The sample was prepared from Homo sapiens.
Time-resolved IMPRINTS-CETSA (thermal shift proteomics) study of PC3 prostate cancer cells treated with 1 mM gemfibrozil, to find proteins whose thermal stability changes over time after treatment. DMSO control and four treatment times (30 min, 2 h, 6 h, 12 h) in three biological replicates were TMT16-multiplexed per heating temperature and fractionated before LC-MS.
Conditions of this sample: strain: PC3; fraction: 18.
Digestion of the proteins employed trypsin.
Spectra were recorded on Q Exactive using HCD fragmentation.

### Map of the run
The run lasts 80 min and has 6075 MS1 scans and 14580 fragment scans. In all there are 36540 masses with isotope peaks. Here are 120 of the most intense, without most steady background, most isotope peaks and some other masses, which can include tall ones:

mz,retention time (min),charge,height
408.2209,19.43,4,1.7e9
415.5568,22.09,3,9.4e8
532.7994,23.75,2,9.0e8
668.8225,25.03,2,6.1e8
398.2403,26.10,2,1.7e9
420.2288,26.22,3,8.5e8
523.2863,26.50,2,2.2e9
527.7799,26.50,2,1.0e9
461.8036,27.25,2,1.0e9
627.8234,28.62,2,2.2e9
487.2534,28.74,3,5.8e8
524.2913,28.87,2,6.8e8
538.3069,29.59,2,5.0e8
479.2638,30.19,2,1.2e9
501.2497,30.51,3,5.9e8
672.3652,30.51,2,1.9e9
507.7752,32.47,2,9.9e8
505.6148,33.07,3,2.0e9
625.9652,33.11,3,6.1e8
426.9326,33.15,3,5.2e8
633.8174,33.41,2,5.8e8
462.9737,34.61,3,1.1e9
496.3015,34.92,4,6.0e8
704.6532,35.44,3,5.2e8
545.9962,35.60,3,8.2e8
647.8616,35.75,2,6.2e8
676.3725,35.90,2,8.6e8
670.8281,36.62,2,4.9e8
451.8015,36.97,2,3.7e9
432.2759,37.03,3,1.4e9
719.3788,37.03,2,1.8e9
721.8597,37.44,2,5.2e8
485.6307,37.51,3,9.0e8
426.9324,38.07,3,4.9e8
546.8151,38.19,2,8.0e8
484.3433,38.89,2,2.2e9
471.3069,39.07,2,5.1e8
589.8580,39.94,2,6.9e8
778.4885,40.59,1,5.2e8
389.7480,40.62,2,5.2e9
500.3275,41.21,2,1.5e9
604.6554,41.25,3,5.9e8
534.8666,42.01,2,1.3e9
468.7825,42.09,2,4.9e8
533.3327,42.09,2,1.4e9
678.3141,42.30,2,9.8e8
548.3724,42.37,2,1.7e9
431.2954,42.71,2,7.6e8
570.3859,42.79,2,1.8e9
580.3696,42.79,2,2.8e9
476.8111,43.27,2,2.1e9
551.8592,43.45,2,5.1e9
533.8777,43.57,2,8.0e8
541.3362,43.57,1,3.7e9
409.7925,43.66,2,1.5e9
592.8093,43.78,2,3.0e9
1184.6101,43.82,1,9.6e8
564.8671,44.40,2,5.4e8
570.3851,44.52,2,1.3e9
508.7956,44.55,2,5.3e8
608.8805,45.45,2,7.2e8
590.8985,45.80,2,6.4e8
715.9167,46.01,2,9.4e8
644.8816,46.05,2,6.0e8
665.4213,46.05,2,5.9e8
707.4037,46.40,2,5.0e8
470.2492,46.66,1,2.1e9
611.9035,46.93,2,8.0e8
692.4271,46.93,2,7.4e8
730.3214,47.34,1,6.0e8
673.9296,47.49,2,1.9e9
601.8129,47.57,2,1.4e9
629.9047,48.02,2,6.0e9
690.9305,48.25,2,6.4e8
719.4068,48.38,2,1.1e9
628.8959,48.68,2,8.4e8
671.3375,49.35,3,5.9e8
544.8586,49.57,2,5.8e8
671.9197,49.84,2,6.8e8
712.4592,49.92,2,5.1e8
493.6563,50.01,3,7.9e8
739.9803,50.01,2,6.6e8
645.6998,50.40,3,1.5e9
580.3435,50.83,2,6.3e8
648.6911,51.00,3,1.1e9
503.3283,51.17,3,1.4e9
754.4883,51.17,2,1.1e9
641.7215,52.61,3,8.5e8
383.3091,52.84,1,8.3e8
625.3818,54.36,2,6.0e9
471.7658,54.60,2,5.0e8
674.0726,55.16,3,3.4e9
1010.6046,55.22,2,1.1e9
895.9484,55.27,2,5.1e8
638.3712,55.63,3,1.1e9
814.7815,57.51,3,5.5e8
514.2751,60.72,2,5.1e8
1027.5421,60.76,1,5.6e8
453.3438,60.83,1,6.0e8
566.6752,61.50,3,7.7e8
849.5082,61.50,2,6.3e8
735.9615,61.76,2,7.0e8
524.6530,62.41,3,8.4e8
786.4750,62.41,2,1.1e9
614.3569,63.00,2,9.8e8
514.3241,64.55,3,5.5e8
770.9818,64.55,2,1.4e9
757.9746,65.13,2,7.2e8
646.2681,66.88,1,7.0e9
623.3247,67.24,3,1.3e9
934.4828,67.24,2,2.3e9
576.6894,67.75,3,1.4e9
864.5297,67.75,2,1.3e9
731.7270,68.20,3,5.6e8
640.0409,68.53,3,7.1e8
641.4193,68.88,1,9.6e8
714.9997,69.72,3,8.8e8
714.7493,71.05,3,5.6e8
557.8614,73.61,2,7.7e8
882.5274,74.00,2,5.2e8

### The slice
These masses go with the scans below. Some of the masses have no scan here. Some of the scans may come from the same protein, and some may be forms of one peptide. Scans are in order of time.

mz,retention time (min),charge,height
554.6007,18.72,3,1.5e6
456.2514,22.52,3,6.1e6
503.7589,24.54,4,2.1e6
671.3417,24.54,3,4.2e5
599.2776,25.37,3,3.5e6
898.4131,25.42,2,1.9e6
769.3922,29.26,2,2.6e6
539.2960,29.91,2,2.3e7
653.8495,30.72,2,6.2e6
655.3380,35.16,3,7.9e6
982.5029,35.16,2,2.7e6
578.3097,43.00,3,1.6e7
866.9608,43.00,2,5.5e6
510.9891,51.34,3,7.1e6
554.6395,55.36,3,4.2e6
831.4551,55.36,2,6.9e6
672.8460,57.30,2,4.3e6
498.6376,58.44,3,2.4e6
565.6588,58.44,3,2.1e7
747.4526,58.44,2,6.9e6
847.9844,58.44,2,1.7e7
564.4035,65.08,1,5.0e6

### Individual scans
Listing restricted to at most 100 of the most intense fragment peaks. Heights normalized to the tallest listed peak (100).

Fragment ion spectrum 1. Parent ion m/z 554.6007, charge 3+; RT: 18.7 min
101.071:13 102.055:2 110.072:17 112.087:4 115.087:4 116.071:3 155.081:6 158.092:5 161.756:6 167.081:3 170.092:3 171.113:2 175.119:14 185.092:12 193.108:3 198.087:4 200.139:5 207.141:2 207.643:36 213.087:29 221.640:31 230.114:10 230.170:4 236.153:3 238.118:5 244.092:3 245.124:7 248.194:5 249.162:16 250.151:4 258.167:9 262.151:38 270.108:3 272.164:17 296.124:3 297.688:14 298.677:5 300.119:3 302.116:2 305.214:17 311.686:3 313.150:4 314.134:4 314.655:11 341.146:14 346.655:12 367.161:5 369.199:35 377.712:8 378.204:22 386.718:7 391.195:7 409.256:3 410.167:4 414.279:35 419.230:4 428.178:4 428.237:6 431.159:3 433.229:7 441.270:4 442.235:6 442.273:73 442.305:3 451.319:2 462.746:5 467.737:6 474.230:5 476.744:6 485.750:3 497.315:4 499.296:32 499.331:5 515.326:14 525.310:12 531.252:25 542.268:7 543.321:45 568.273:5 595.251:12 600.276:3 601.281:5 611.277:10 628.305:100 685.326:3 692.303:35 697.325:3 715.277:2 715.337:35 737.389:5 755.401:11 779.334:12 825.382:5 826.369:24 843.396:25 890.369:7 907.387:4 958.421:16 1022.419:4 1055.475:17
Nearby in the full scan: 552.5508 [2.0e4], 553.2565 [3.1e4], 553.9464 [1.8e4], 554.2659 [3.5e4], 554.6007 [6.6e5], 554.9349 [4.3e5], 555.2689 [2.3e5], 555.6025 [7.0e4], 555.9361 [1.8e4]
Top hit: [+304.2071]-HTPDQSPGM[+15.9949]ESR (high)
Source protein: G protein-regulated inducer of neurite outgrowth 1 (GPRIN1, Q7Z2K8)
Peaks accounted for:
ion	m/z
y6-64	628.31
b1	442.27
b2	543.32
y2	262.15
y6	692.30
y7-64	715.34
a1	414.28
b4-18^2	369.20
b1^2	221.64
internal-PD	213.09
y5-64	531.25
y8-64	843.40
b4^2	378.20
tag ion	305.21
y10-64	1055.48
b2^2	272.16
Imm-H	110.07
y9-64	958.42
a2	515.33
internal-PDQ	341.15
y1	175.12
Imm-Q	101.07
y6^2	346.66
y5	595.25
internal-SP	185.09
b2-18	525.31
y7	779.33
y6-64^2	314.66
b4	755.40
b5-18^2	433.23
y2-17	245.12
y8-17	890.37
y3	391.20
b5^2	442.24
internal-PG	155.08
b6-18^2	476.74
y4-64	474.23
y1-17	158.09
b4-18	737.39
y9	1022.42
internal-PDQS	428.18
internal-TPD	314.13
Imm-R-17	112.09
y8	907.39
internal-QSP	313.15
b3-18^2	311.69
internal-DQ	244.09
internal-PGM[+15.9949]E	431.16
internal-TPD-18	296.12
b6^2	485.75
internal-SP-18	167.08
Imm-E	102.06
internal-PGM[+15.9949]	302.12

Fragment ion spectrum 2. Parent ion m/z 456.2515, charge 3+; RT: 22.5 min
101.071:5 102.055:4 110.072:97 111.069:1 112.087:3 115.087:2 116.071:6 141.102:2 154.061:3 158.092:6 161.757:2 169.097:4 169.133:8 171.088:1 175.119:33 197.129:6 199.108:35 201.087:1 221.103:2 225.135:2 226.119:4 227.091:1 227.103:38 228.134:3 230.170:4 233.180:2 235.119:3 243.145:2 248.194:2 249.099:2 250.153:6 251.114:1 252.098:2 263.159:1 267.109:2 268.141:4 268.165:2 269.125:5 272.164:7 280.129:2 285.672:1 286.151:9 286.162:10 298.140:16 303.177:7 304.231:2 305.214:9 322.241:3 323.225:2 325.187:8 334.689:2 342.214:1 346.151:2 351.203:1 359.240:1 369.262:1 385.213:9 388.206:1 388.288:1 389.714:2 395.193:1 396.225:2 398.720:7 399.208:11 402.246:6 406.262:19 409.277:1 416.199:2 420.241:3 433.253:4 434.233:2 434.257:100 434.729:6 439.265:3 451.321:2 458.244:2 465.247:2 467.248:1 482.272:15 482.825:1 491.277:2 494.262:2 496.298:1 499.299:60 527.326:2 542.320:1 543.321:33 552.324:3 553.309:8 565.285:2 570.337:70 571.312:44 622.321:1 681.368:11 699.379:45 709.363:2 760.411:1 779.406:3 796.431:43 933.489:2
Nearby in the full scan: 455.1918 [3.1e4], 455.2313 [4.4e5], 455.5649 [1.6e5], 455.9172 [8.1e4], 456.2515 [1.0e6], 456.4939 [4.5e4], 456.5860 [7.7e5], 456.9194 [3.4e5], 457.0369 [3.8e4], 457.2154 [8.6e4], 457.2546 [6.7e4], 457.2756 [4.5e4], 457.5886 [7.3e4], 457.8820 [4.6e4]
Top hit: [+304.2071]-EHPEAPVQR (high)
Source protein: Transmembrane protein 237 (TMEM237, Q96Q45)
Peaks accounted for:
ion	m/z
b1	434.26
Imm-H	110.07
y5	570.34
y4	499.30
y6	699.38
b2	571.31
y7	796.43
internal-PE	227.10
internal-PE-28	199.11
y1	175.12
a2	543.32
a1	406.26
internal-PEA	298.14
y4-17	482.27
y6-18	681.37
b4^2	399.21
b2^2	286.16
y2-17	286.15
tag ion	305.21
internal-PV-28	169.13
b2-18	553.31
internal-PVQ	325.19
y2	303.18
y7^2	398.72
b5^2	434.73
y3	402.25
y1-17	158.09
internal-PV	197.13
y4^2	250.15
Imm-Q	101.07
internal-AP	169.10
Imm-E	102.06
Imm-R-17	112.09
internal-VQ	228.13
internal-HP	235.12
b4-18	779.41
internal-AP-28	141.10
internal-APVQ	396.23
internal-APV	268.17
internal-PEA-18	280.13
y7-18^2	389.71
b3^2	334.69
y8	933.49
internal-PEAPV	494.26
y8-18^2	458.24
internal-PEAP	395.19
internal-EA	201.09
y5^2	285.67
internal-PEAPVQ	622.32
y8^2	467.25

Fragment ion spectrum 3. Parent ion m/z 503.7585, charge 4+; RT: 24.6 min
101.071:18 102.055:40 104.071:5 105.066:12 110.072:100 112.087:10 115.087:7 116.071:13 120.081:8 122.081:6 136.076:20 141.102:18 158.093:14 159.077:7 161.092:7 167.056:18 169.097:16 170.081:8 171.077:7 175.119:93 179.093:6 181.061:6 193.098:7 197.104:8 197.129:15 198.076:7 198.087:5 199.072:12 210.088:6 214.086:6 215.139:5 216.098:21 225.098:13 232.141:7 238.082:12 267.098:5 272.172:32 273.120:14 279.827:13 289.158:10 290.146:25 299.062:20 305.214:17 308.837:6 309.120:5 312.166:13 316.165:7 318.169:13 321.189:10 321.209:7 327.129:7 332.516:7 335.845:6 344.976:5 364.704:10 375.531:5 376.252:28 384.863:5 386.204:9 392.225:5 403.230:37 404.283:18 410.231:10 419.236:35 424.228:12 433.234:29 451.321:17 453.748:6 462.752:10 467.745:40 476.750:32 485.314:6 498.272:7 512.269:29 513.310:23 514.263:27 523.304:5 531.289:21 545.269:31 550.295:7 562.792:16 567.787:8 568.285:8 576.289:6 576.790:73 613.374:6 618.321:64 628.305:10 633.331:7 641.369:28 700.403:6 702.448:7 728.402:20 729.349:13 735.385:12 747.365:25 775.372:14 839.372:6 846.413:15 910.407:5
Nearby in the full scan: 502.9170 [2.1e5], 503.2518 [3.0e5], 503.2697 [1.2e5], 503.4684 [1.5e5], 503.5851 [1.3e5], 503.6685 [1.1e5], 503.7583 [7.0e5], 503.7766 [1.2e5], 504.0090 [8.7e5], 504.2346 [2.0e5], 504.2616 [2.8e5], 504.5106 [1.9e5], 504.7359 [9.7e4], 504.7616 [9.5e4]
Top hit: [+304.2071]-AHQSHSAEIESQIDR (high)
Source protein: Suppressor of IKBKE 1 (SIKE1, Q9BRV8)
Peaks accounted for:
ion	m/z
Imm-H	110.07
y1	175.12
b8^2	576.79
y5	618.32
Imm-E	102.06
b6-18^2	467.75
y3	403.23
b6^2	476.75
b7^2	512.27
b5^2	433.23
b1	376.25
b3	641.37
y4-17	514.26
y2	290.15
y6	747.37
b2	513.31
internal-QS	216.10
y4	531.29
b4	728.40
Imm-Q	101.07
tag ion	305.21
y2-17	273.12
y1-17	158.09
y6-18	729.35
internal-SH	225.10
b6^3	318.17
b5-18^2	424.23
b3^2	321.19
b5^3	289.16
Imm-R-17	112.09
b4^2	364.70
y3-17	386.20
b8-18^2 13C	568.29
b8-18^2	567.79
internal-SH-28	197.10
b9^2	633.33
internal-SA	159.08
a3	613.37
a2	485.31
a4	700.40
b8^3	384.86
internal-QS-18	198.09

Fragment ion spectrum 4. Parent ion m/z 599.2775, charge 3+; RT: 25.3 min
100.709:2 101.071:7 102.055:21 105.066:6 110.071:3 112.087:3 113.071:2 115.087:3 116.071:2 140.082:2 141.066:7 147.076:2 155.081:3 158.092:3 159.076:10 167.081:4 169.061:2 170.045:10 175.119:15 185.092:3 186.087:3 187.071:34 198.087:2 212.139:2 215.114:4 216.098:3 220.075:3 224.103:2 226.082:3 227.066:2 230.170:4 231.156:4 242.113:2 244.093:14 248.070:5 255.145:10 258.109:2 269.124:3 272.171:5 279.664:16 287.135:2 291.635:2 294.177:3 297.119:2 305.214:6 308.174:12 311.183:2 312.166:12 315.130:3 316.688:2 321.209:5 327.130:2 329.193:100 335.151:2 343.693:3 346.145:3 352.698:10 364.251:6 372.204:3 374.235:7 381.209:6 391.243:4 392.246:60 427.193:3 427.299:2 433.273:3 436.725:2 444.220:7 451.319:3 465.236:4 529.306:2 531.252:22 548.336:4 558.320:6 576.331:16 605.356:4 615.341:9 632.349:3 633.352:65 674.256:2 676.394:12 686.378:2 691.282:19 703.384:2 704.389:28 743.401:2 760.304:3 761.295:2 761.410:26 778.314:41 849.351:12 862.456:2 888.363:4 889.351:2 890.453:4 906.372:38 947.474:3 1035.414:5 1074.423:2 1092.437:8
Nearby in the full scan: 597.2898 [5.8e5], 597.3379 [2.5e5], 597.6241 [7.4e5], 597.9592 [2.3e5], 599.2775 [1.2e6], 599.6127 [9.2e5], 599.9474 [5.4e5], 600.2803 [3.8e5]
Top hit: [+304.2071]-SPSGAGEGASC[+57.0215]SDGPR (high)
Source protein: G protein-regulated inducer of neurite outgrowth 1 (GPRIN1, Q7Z2K8)
Peaks accounted for:
ion	m/z
y3	329.19
b4	633.35
b1	392.25
y7	778.31
y9	906.37
internal-GE	187.07
b5	704.39
b6	761.41
y5	531.25
Imm-E	102.06
y6	691.28
b3	576.33
y1	175.12
internal-GEG	244.09
a5	676.39
y3-17	312.17
y8	849.35
y2-17	255.15
internal-AS	159.08
b4-18	615.34
y11	1092.44
internal-AS-18	141.07
y4	444.22
tag ion	305.21
b3-18	558.32
a1	364.25
internal-SC[+57.0215]	248.07
y2	272.17
y10	1035.41
y9-18	888.36
a3	548.34
b7	890.45
a4	605.36
internal-PS-18	167.08
b8	947.47
y1-17	158.09
y4-17	427.19
Imm-R-17	112.09
internal-GAGE	315.13
internal-SC[+57.0215]-28	220.08
internal-PS	185.09
internal-GAG	186.09
y7-18	760.30
internal-GEG-18	226.08
internal-GP	155.08
y6^2	346.15
internal-SGA	216.10
internal-AGE	258.11
internal-PSG-18	224.10
a7	862.46
b5-18	686.38
y9-17	889.35
internal-GE-18	169.06
b6-18	743.40
y6-17	674.26
internal-SGA-18	198.09
internal-PSG	242.11
y3-18	311.18
y11-18	1074.42
y7-17	761.30

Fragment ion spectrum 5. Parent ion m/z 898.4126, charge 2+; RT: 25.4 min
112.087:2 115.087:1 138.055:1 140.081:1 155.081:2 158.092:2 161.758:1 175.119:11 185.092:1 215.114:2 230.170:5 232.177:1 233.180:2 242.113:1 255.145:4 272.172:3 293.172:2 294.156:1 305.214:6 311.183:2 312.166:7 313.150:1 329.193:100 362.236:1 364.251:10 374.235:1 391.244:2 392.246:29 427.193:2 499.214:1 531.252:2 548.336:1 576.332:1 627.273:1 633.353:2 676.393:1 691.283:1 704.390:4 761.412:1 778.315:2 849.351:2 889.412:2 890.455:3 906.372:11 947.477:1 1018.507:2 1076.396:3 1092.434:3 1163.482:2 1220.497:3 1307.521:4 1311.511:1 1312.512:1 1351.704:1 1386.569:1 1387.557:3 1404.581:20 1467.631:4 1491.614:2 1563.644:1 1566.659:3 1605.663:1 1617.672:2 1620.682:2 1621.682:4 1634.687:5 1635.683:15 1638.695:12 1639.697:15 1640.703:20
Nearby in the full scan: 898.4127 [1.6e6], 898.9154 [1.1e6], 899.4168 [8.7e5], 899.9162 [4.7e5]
Same neutral mass as scan 4, in a different charge state and at about the same time. The peaks in common include scan 4's y2, y3, y5, y6, y7, y8, y9 and y11.
Top hit: [+304.2071]-SPSGAGEGASC[+57.0215]SDGPR (high)
Source protein: G protein-regulated inducer of neurite outgrowth 1 (GPRIN1, Q7Z2K8)
Peaks accounted for:
ion	m/z
y3	329.19
b1	392.25
y15	1404.58
y9	906.37
y1	175.12
a1	364.25
y3-17	312.17
tag ion	305.21
y2-17	255.15
y14	1307.52
b13	1467.63
b5	704.39
y11	1092.43
y2	272.17
y13	1220.50
b7	890.46
y15-17	1387.56
y4-17	427.19
b4	633.35
y7	778.32
b9	1018.51
y1-17	158.09
y5	531.25
parent-18^2	889.41
y8	849.35
y12	1163.48
y3-18	311.18
Imm-R-17	112.09
internal-GP	155.08
b6	761.41
a5	676.39
b3	576.33
y15-18	1386.57
internal-PSGAGE	499.21
internal-PSGA	313.15
y6	691.28
internal-PSG	242.11
a3	548.34
b8	947.48
internal-PS	185.09

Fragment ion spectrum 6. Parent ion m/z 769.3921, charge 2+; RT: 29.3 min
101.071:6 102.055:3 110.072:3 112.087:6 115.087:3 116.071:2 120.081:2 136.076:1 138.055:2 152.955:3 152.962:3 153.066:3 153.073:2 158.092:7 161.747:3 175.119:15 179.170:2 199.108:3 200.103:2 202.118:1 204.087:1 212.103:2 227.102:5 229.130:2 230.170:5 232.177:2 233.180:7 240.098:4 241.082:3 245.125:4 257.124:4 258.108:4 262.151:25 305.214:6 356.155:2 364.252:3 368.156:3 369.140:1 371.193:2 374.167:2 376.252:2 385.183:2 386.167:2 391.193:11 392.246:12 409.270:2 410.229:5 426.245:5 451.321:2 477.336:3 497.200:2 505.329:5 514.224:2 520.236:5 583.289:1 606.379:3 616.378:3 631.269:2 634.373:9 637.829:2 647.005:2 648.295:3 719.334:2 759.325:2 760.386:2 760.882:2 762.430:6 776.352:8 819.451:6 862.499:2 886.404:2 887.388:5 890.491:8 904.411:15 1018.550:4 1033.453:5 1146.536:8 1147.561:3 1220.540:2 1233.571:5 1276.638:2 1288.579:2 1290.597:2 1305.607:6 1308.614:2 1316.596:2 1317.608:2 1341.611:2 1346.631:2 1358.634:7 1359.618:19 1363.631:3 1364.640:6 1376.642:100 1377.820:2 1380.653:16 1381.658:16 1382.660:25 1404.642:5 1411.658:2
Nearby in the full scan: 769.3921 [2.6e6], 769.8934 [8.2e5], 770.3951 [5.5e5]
Top hit: [+304.2071]-SLEQGAQEESR (high)
Source protein: Plectin (PLEC, Q15149)
Peaks accounted for:
ion	m/z
y2	262.15
y8	904.41
y1	175.12
b1	392.25
y3	391.19
b3	634.37
b6	890.49
y7	776.35
y10	1146.54
y1-17	158.09
b4	762.43
b5	819.45
Imm-Q	101.07
tag ion	305.21
Imm-R-17	112.09
y8-17	887.39
b2	505.33
y4	520.24
y9	1033.45
y2-17	245.13
b7	1018.55
internal-QGA	257.12
y5	648.30
a1	364.25
Imm-E	102.06
a3	606.38
a2	477.34
y6	719.33
parent-17^2	760.88
y5-17	631.27
internal-EQGA	386.17
b9	1276.64
y7-17	759.33
parent-18^2	760.39
b10-17	1346.63
y8-18	886.40
internal-QGAQ	385.18
a6	862.50
internal-LEQ	371.19
y3-17	374.17

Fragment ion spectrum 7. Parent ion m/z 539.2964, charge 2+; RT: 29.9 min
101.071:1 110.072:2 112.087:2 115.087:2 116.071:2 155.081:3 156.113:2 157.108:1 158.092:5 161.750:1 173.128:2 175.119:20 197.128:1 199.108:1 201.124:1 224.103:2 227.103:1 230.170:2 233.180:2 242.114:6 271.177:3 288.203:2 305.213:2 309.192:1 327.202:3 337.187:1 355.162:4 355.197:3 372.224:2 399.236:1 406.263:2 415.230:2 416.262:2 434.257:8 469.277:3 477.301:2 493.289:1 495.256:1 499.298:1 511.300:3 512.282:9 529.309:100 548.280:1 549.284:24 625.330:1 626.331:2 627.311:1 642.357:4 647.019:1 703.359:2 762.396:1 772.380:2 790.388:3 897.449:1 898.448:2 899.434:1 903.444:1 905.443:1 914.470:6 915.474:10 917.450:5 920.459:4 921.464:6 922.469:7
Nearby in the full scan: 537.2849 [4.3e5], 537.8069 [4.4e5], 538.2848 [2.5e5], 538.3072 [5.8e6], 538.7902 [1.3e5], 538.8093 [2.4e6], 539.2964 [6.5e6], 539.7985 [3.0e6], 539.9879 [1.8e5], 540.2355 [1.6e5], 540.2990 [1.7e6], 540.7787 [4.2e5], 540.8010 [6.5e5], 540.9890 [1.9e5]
Top hit: [+304.2071]-EDPGSLR (high)
Source protein: G protein-regulated inducer of neurite outgrowth 1 (GPRIN1, Q7Z2K8)
Peaks accounted for:
ion	m/z
y5	529.31
b2	549.28
y1	175.12
y5-17	512.28
b1	434.26
internal-PGS	242.11
y1-17	158.09
y5-18	511.30
y2-17	271.18
b5	790.39
internal-PGSL	355.20
internal-PG	155.08
b4	703.36
y2	288.20
Imm-R-17	112.09
y4-17	415.23
b5-18	772.38
tag ion	305.21
internal-PGS-18	224.10
a1	406.26
internal-SL-28	173.13
y6-18	626.33
a5	762.40
y6-17	627.31
y1-18	157.11
internal-SL	201.12

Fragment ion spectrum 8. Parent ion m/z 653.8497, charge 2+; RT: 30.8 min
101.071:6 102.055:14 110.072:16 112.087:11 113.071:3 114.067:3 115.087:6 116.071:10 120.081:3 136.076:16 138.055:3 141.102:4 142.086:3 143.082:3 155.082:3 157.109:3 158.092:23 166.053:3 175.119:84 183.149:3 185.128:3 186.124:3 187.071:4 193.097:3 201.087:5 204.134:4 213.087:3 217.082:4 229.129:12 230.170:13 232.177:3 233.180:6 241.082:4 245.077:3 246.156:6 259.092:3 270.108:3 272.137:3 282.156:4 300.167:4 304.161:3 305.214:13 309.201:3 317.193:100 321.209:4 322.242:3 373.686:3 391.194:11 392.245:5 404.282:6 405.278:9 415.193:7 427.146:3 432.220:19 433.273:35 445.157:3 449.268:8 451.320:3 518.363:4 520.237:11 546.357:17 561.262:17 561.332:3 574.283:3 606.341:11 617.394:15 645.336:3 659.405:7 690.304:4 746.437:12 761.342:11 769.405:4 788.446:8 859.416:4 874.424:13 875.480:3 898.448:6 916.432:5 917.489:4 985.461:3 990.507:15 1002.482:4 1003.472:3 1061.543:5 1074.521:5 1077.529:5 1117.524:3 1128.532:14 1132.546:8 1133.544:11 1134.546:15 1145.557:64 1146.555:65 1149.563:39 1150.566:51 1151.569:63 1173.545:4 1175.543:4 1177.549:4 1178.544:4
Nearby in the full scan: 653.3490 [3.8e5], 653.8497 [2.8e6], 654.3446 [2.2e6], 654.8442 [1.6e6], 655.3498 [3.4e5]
Top hit: [+304.2071]-QLAEEDAAR (high)
Source protein: Plectin (PLEC, Q15149)
Peaks accounted for:
ion	m/z
y3	317.19
y1	175.12
b1	433.27
y1-17	158.09
y4	432.22
b2	546.36
y5	561.26
b6	990.51
b3	617.39
Imm-E	102.06
tag ion	305.21
y8	874.42
y2-17	229.13
b4	746.44
y7	761.34
Imm-R-17	112.09
a1	405.28
y4-17	415.19
Imm-Q	101.07
y2	246.16
b7	1061.54
y6	690.30
y3-17	300.17
a2	518.36
parent-17^2	645.34
b5	875.48
y1-18	157.11
internal-AEED	445.16
Likely also present: [+304.2071]-SGPLEESER, charge 2, m/z 654.34; its peaks: y2 304.16, y3 391.19, b2 449.27, y4 520.24, b4 659.41, b5 788.45, y7 859.42, y8 916.43, b6 917.49

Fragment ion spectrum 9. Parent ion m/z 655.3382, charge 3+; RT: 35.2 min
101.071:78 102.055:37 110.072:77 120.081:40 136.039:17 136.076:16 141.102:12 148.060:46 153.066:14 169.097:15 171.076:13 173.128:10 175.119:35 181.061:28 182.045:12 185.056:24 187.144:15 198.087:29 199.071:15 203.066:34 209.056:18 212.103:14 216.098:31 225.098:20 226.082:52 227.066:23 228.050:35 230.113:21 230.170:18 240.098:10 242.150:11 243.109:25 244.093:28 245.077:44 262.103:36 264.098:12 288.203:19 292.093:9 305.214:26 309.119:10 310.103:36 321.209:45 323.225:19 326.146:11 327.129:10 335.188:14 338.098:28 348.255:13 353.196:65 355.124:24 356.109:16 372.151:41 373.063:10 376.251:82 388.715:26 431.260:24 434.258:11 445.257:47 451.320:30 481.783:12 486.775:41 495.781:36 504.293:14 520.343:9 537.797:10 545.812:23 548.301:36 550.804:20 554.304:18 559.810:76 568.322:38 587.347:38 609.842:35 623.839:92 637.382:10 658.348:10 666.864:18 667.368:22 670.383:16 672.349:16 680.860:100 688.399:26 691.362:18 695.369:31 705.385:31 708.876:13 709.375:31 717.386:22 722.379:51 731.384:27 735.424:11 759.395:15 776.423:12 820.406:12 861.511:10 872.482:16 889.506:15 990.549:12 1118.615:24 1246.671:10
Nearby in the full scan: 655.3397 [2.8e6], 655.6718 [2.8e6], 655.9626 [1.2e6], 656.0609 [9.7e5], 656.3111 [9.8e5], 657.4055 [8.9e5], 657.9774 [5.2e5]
Top hit: [+304.2071]-REDAITQQNTIQNE (high)
Source protein: PRKC apoptosis WT1 regulator protein (PAWR, Q96IZ0)
Peaks accounted for:
ion	m/z
b9^2	680.86
b8^2	623.84
Imm-Q	101.07
b7^2	559.81
b3^2	353.20
b10-18^2	722.38
b5^2	445.26
y1	148.06
y2-17	245.08
y3-18	372.15
b6-18^2	486.78
Imm-E	102.06
b6^2	495.78
y2	262.10
b3	705.39
y2-18	244.09
b10^2	731.38
b4^2	388.72
tag ion	305.21
b7	1118.62
b7-18^2	550.80
b5-17	872.48
b9-17^2	672.35
b5	889.51
b4-17	759.40
b6	990.55
b4	776.42
a5	861.51
b8	1246.67

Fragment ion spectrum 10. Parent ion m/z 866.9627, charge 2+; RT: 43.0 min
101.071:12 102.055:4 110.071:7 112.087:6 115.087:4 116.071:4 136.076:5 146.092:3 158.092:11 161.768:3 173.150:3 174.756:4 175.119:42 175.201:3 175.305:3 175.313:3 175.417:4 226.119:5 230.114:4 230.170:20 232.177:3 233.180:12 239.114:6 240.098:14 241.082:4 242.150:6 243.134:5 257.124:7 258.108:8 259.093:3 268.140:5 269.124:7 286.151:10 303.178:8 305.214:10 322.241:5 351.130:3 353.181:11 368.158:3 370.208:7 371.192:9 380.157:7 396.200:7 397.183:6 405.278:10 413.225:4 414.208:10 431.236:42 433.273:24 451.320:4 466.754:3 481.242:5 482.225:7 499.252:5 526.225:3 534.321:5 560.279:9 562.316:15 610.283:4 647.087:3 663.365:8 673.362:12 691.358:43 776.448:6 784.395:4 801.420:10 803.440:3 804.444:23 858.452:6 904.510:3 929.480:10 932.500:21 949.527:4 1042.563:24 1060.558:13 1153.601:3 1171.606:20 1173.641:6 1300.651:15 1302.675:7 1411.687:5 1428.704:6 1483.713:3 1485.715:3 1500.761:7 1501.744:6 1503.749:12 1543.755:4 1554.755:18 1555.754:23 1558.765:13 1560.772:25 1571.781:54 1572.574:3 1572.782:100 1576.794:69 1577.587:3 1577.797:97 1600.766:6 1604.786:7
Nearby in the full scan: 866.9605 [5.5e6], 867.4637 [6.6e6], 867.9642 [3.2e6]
Top hit: [+304.2071]-QEELQQLEQQR (high)
Source protein: Plectin (PLEC, Q15149)
Peaks accounted for:
ion	m/z
b3	691.36
y1	175.12
y3	431.24
y8	1042.56
b1	433.27
b4	804.44
b5	932.50
y9	1171.61
b2	562.32
y10	1300.65
b6	1060.56
Imm-Q	101.07
y5	673.36
y1-17	158.09
internal-ELQ-18	353.18
y3-17	414.21
tag ion	305.21
y6	801.42
a1	405.28
y7	929.48
y2-17	286.15
internal-ELQ	371.19
y4	560.28
a3	663.37
y2	303.18
internal-LQQ	370.21
b8	1302.68
Imm-R-17	112.09
parent-17^2	858.45
b7	1173.64
a4	776.45
internal-ELQQ	499.25
a2	534.32
y6-17	784.40
Imm-E	102.06
y3-18	413.23
y9-18	1153.60
a5	904.51

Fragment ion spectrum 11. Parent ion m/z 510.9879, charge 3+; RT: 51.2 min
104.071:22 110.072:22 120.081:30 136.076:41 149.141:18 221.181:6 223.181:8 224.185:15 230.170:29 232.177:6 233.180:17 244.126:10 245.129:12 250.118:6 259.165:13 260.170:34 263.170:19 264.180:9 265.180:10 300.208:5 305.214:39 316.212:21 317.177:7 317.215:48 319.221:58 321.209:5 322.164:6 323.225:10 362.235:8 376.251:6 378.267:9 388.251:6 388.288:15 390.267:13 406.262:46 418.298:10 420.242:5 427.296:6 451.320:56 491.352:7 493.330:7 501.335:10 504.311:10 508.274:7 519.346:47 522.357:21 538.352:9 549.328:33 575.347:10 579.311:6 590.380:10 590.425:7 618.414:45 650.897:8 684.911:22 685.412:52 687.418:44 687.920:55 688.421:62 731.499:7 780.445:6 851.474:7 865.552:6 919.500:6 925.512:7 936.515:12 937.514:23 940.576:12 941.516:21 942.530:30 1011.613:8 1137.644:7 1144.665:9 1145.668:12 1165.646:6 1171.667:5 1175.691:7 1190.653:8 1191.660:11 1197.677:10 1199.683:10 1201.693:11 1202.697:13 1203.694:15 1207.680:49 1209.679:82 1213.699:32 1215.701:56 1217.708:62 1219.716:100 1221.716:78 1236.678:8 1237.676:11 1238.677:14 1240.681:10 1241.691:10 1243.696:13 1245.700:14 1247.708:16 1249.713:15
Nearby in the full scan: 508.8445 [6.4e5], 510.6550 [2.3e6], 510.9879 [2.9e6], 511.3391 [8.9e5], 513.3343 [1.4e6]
Top hit: [+304.2071]-TIVINYAK[+304.2071] via the M+1 peak (medium); [+304.2071]-TIVIN[+0.9840]YAK[+304.2071] (very low)
The 1 Da shift has two readings: isotope or deamidation.
Source protein: Eukaryotic translation initiation factor 2D (EIF2D, P41214)
Peaks accounted for (best match):
ion	m/z
y1	451.32
b2	519.35
b1	406.26
b3	618.41
Imm-Y	136.08
tag ion	305.21
y2	522.36
b2-18	501.34
a1	378.27
y6	1011.61
b4	731.50
a2	491.35
a3	590.43

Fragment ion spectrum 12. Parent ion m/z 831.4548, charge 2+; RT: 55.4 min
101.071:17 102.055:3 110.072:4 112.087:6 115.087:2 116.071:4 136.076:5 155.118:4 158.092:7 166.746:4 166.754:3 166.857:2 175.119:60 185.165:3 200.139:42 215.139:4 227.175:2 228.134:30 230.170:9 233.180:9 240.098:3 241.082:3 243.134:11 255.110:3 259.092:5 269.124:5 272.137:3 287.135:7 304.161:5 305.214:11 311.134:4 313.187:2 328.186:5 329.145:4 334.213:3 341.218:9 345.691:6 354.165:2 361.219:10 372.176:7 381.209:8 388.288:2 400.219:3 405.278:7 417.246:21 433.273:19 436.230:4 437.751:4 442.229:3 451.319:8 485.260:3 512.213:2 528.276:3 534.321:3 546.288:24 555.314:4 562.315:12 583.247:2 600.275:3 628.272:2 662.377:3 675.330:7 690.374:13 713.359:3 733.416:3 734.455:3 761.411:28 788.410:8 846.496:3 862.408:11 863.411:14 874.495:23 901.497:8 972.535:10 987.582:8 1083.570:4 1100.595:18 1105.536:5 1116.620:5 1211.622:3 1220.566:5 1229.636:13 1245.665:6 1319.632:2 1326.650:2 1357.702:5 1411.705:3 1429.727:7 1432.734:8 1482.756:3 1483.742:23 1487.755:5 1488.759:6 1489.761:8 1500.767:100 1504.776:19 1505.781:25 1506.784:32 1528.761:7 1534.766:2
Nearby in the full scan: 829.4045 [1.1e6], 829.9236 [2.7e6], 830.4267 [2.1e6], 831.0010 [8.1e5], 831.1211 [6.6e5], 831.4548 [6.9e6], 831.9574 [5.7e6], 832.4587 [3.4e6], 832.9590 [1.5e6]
Top hit: [+304.2071]-QEQALLEEIER (high)
Source protein: Plectin (PLEC, Q15149)
Peaks accounted for:
ion	m/z
y1	175.12
b4	761.41
y4	546.29
b5	874.50
y3	417.25
b1	433.27
y9	1100.60
Imm-Q	101.07
y10	1229.64
b3	690.37
b2	562.32
tag ion	305.21
y8	972.54
y6	788.41
b6	987.58
y7	901.50
internal-LEE	372.18
y1-17	158.09
y2-17	287.14
a1	405.28
y5	675.33
Imm-R-17	112.09
b8	1245.67
b7	1116.62
y2	304.16
internal-EQA-18	311.13
internal-EQA	329.15
y9-17	1083.57
a2	534.32
Imm-E	102.06
a4	733.42
internal-LLEE	485.26
y3-17	400.22
a5	846.50
internal-EQAL	442.23
y10-18	1211.62
y4-18	528.28
a3	662.38
internal-LEE-18	354.17
internal-QAL	313.19

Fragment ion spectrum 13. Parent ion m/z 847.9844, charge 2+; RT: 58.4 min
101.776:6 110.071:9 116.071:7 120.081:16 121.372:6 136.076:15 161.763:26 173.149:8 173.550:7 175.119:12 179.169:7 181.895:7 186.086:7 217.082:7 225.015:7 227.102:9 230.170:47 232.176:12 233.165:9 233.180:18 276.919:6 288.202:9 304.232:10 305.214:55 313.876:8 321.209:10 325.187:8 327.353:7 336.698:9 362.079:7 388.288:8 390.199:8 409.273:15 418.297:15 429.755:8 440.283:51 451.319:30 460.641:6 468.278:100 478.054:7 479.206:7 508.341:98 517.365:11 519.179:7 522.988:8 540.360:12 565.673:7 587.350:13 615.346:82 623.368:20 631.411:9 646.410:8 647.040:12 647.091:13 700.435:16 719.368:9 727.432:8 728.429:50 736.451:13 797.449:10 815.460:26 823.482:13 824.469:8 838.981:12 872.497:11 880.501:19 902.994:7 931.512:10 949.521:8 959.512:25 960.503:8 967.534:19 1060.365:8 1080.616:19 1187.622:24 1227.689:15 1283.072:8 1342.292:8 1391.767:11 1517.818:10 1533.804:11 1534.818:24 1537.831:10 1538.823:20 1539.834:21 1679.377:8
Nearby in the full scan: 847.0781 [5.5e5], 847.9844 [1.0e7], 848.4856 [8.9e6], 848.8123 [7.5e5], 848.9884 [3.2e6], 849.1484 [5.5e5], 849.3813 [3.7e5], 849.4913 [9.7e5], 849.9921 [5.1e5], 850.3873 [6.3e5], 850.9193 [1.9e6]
Top hit: [+304.2071]-YFLSGSLDGK[+304.2071] (high)
Source protein: WD repeat-containing protein 44 (WDR44, Q5JSH3)
Peaks accounted for:
ion	m/z
b1	468.28
y2	508.34
b2	615.35
tag ion	305.21
a1	440.28
b3	728.43
y1	451.32
b4	815.46
b6	959.51
b8	1187.62
y3	623.37
y8	1080.62
y7	967.53
y6	880.50
a3	700.44
Imm-F	120.08
y9	1227.69
Imm-Y	136.08
a2	587.35
y4	736.45
y5	823.48
parent-18^2	838.98
b4-18	797.45
y7-18	949.52

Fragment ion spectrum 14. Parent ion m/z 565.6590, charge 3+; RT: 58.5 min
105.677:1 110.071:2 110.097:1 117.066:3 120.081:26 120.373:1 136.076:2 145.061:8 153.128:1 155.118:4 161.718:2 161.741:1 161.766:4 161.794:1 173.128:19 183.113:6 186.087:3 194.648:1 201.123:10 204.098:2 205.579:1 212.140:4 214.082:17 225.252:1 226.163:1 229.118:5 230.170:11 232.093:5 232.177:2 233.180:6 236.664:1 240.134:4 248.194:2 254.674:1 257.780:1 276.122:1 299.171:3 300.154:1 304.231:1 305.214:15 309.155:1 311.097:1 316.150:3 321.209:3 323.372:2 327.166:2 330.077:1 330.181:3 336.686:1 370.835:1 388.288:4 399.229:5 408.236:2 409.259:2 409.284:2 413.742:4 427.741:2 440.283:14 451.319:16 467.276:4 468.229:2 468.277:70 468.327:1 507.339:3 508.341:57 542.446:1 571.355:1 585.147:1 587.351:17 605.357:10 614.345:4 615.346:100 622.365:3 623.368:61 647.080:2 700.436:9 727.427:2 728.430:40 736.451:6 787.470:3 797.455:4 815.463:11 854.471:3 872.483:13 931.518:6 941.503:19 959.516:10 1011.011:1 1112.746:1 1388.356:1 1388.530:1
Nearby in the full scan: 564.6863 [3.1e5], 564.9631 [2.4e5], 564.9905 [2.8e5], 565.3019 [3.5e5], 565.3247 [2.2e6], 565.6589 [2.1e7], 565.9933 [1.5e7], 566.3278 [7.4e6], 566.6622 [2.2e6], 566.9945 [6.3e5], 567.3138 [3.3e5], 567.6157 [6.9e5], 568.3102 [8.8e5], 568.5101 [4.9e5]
The same neutral mass as scan 13, at another charge and at about the same time. Recurring here: scan 13's b2, b3, b4, b6, y1, y2, y3 and y4.
Top hit: [+304.2071]-YFLSGSLDGK[+304.2071] (high)
Source protein: WD repeat-containing protein 44 (WDR44, Q5JSH3)
Peaks accounted for:
ion	m/z
b2	615.35
b1	468.28
y3	623.37
y2	508.34
b3	728.43
Imm-F	120.08
internal-LS-28	173.13
b6-18	941.50
internal-SGS-18	214.08
a2	587.35
y1	451.32
tag ion	305.21
a1	440.28
b5	872.48
b4	815.46
internal-LS	201.12
b6	959.52
y3-18	605.36
a3	700.44
internal-SG	145.06
a6	931.52
y4	736.45
internal-LS-18	183.11
internal-SGS	232.09
internal-LD	229.12
y9^2	614.35
b4-18	797.46
b5-18	854.47
internal-SG-28	117.07
a4	787.47
internal-SLD	316.15
Imm-Y	136.08
y1^2	226.16
y2^2	254.67

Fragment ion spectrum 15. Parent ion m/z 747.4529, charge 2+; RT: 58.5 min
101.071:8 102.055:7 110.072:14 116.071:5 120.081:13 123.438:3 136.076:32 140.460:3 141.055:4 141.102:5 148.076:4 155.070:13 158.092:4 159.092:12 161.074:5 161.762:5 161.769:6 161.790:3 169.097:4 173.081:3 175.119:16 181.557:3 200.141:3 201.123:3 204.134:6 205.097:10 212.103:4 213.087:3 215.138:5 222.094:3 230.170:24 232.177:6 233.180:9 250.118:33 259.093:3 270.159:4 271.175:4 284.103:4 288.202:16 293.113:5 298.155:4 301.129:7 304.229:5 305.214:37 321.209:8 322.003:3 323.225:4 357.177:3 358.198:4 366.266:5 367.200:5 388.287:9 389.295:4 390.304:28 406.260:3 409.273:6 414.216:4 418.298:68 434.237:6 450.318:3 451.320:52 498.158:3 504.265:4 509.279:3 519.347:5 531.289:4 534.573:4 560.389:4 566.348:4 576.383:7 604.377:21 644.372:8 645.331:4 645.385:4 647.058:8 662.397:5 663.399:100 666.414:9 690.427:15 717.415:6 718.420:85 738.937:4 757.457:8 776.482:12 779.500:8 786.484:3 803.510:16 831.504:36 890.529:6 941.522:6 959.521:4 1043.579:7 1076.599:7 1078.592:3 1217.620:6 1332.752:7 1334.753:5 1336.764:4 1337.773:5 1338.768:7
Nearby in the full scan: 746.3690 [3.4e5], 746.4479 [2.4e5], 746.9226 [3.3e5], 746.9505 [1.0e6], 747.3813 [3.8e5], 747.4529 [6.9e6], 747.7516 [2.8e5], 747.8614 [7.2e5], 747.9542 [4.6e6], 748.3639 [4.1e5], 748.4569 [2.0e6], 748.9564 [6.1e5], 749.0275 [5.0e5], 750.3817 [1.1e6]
Top hit: [+304.2071]-LWNIPDK[+304.2071] (high)
Source protein: WD repeat-containing protein 44 (WDR44, Q5JSH3)
Peaks accounted for:
ion	m/z
y3	663.40
b3	718.42
b1	418.30
y1	451.32
tag ion	305.21
b4	831.50
a1	390.30
b2	604.38
a4	803.51
a3	690.43
y4	776.48
Imm-W	159.09
y6	1076.60
a2	576.38
b6	1043.58
internal-WN	301.13
y5	890.53
y3-18	645.39
y2	566.35
parent-17^2	738.94
internal-WNI	414.22
internal-PD	213.09

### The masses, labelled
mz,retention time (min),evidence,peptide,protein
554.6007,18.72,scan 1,[+304.2071]-HTPDQSPGM[+15.9949]ESR,GPRIN1
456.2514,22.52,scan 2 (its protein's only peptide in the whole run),[+304.2071]-EHPEAPVQR,TMEM237 (rests on one peptide)
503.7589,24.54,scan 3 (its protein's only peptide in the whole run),[+304.2071]-AHQSHSAEIESQIDR,SIKE1 (rests on one peptide)
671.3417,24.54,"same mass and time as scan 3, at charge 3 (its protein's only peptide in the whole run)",[+304.2071]-AHQSHSAEIESQIDR,SIKE1 (rests on one peptide)
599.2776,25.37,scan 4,[+304.2071]-SPSGAGEGASC[+57.0215]SDGPR,GPRIN1
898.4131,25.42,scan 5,[+304.2071]-SPSGAGEGASC[+57.0215]SDGPR,GPRIN1
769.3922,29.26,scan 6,[+304.2071]-SLEQGAQEESR,PLEC
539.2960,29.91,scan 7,[+304.2071]-EDPGSLR,GPRIN1
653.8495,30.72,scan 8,[+304.2071]-QLAEEDAAR,PLEC
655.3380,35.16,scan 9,[+304.2071]-REDAITQQNTIQNE,PAWR
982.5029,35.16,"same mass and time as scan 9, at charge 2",[+304.2071]-REDAITQQNTIQNE,PAWR
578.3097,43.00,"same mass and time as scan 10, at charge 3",[+304.2071]-QEELQQLEQQR,PLEC
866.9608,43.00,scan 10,[+304.2071]-QEELQQLEQQR,PLEC
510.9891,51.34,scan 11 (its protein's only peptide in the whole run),[+304.2071]-TIVINYAK[+304.2071] via the M+1 peak (uncertain),EIF2D (rests on one peptide)
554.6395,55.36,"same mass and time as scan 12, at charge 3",[+304.2071]-QEQALLEEIER,PLEC
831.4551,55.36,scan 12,[+304.2071]-QEQALLEEIER,PLEC
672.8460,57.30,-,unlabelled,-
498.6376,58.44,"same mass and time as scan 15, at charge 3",[+304.2071]-LWNIPDK[+304.2071],WDR44
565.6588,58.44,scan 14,[+304.2071]-YFLSGSLDGK[+304.2071],WDR44
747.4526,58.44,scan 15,[+304.2071]-LWNIPDK[+304.2071],WDR44
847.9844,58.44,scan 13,[+304.2071]-YFLSGSLDGK[+304.2071],WDR44
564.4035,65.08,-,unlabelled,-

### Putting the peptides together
- Scans 1, 4, 5 and 7: 3 peptides of G protein-regulated inducer of neurite outgrowth 1 (GPRIN1, Q7Z2K8). These scans cover residues 59-70, 73-88 and 233-239 of its 1008 residues.
- Scans 6, 8, 10 and 12: 4 peptides of Plectin (PLEC, Q15149). These scans cover residues 1108-1118, 1387-1397, 1955-1963 and 2707-2717 of its 4684 residues.
- Scans 13, 14 and 15: 2 peptides of WD repeat-containing protein 44 (WDR44, Q5JSH3). These scans cover residues 662-671 and 674-680 of its 913 residues.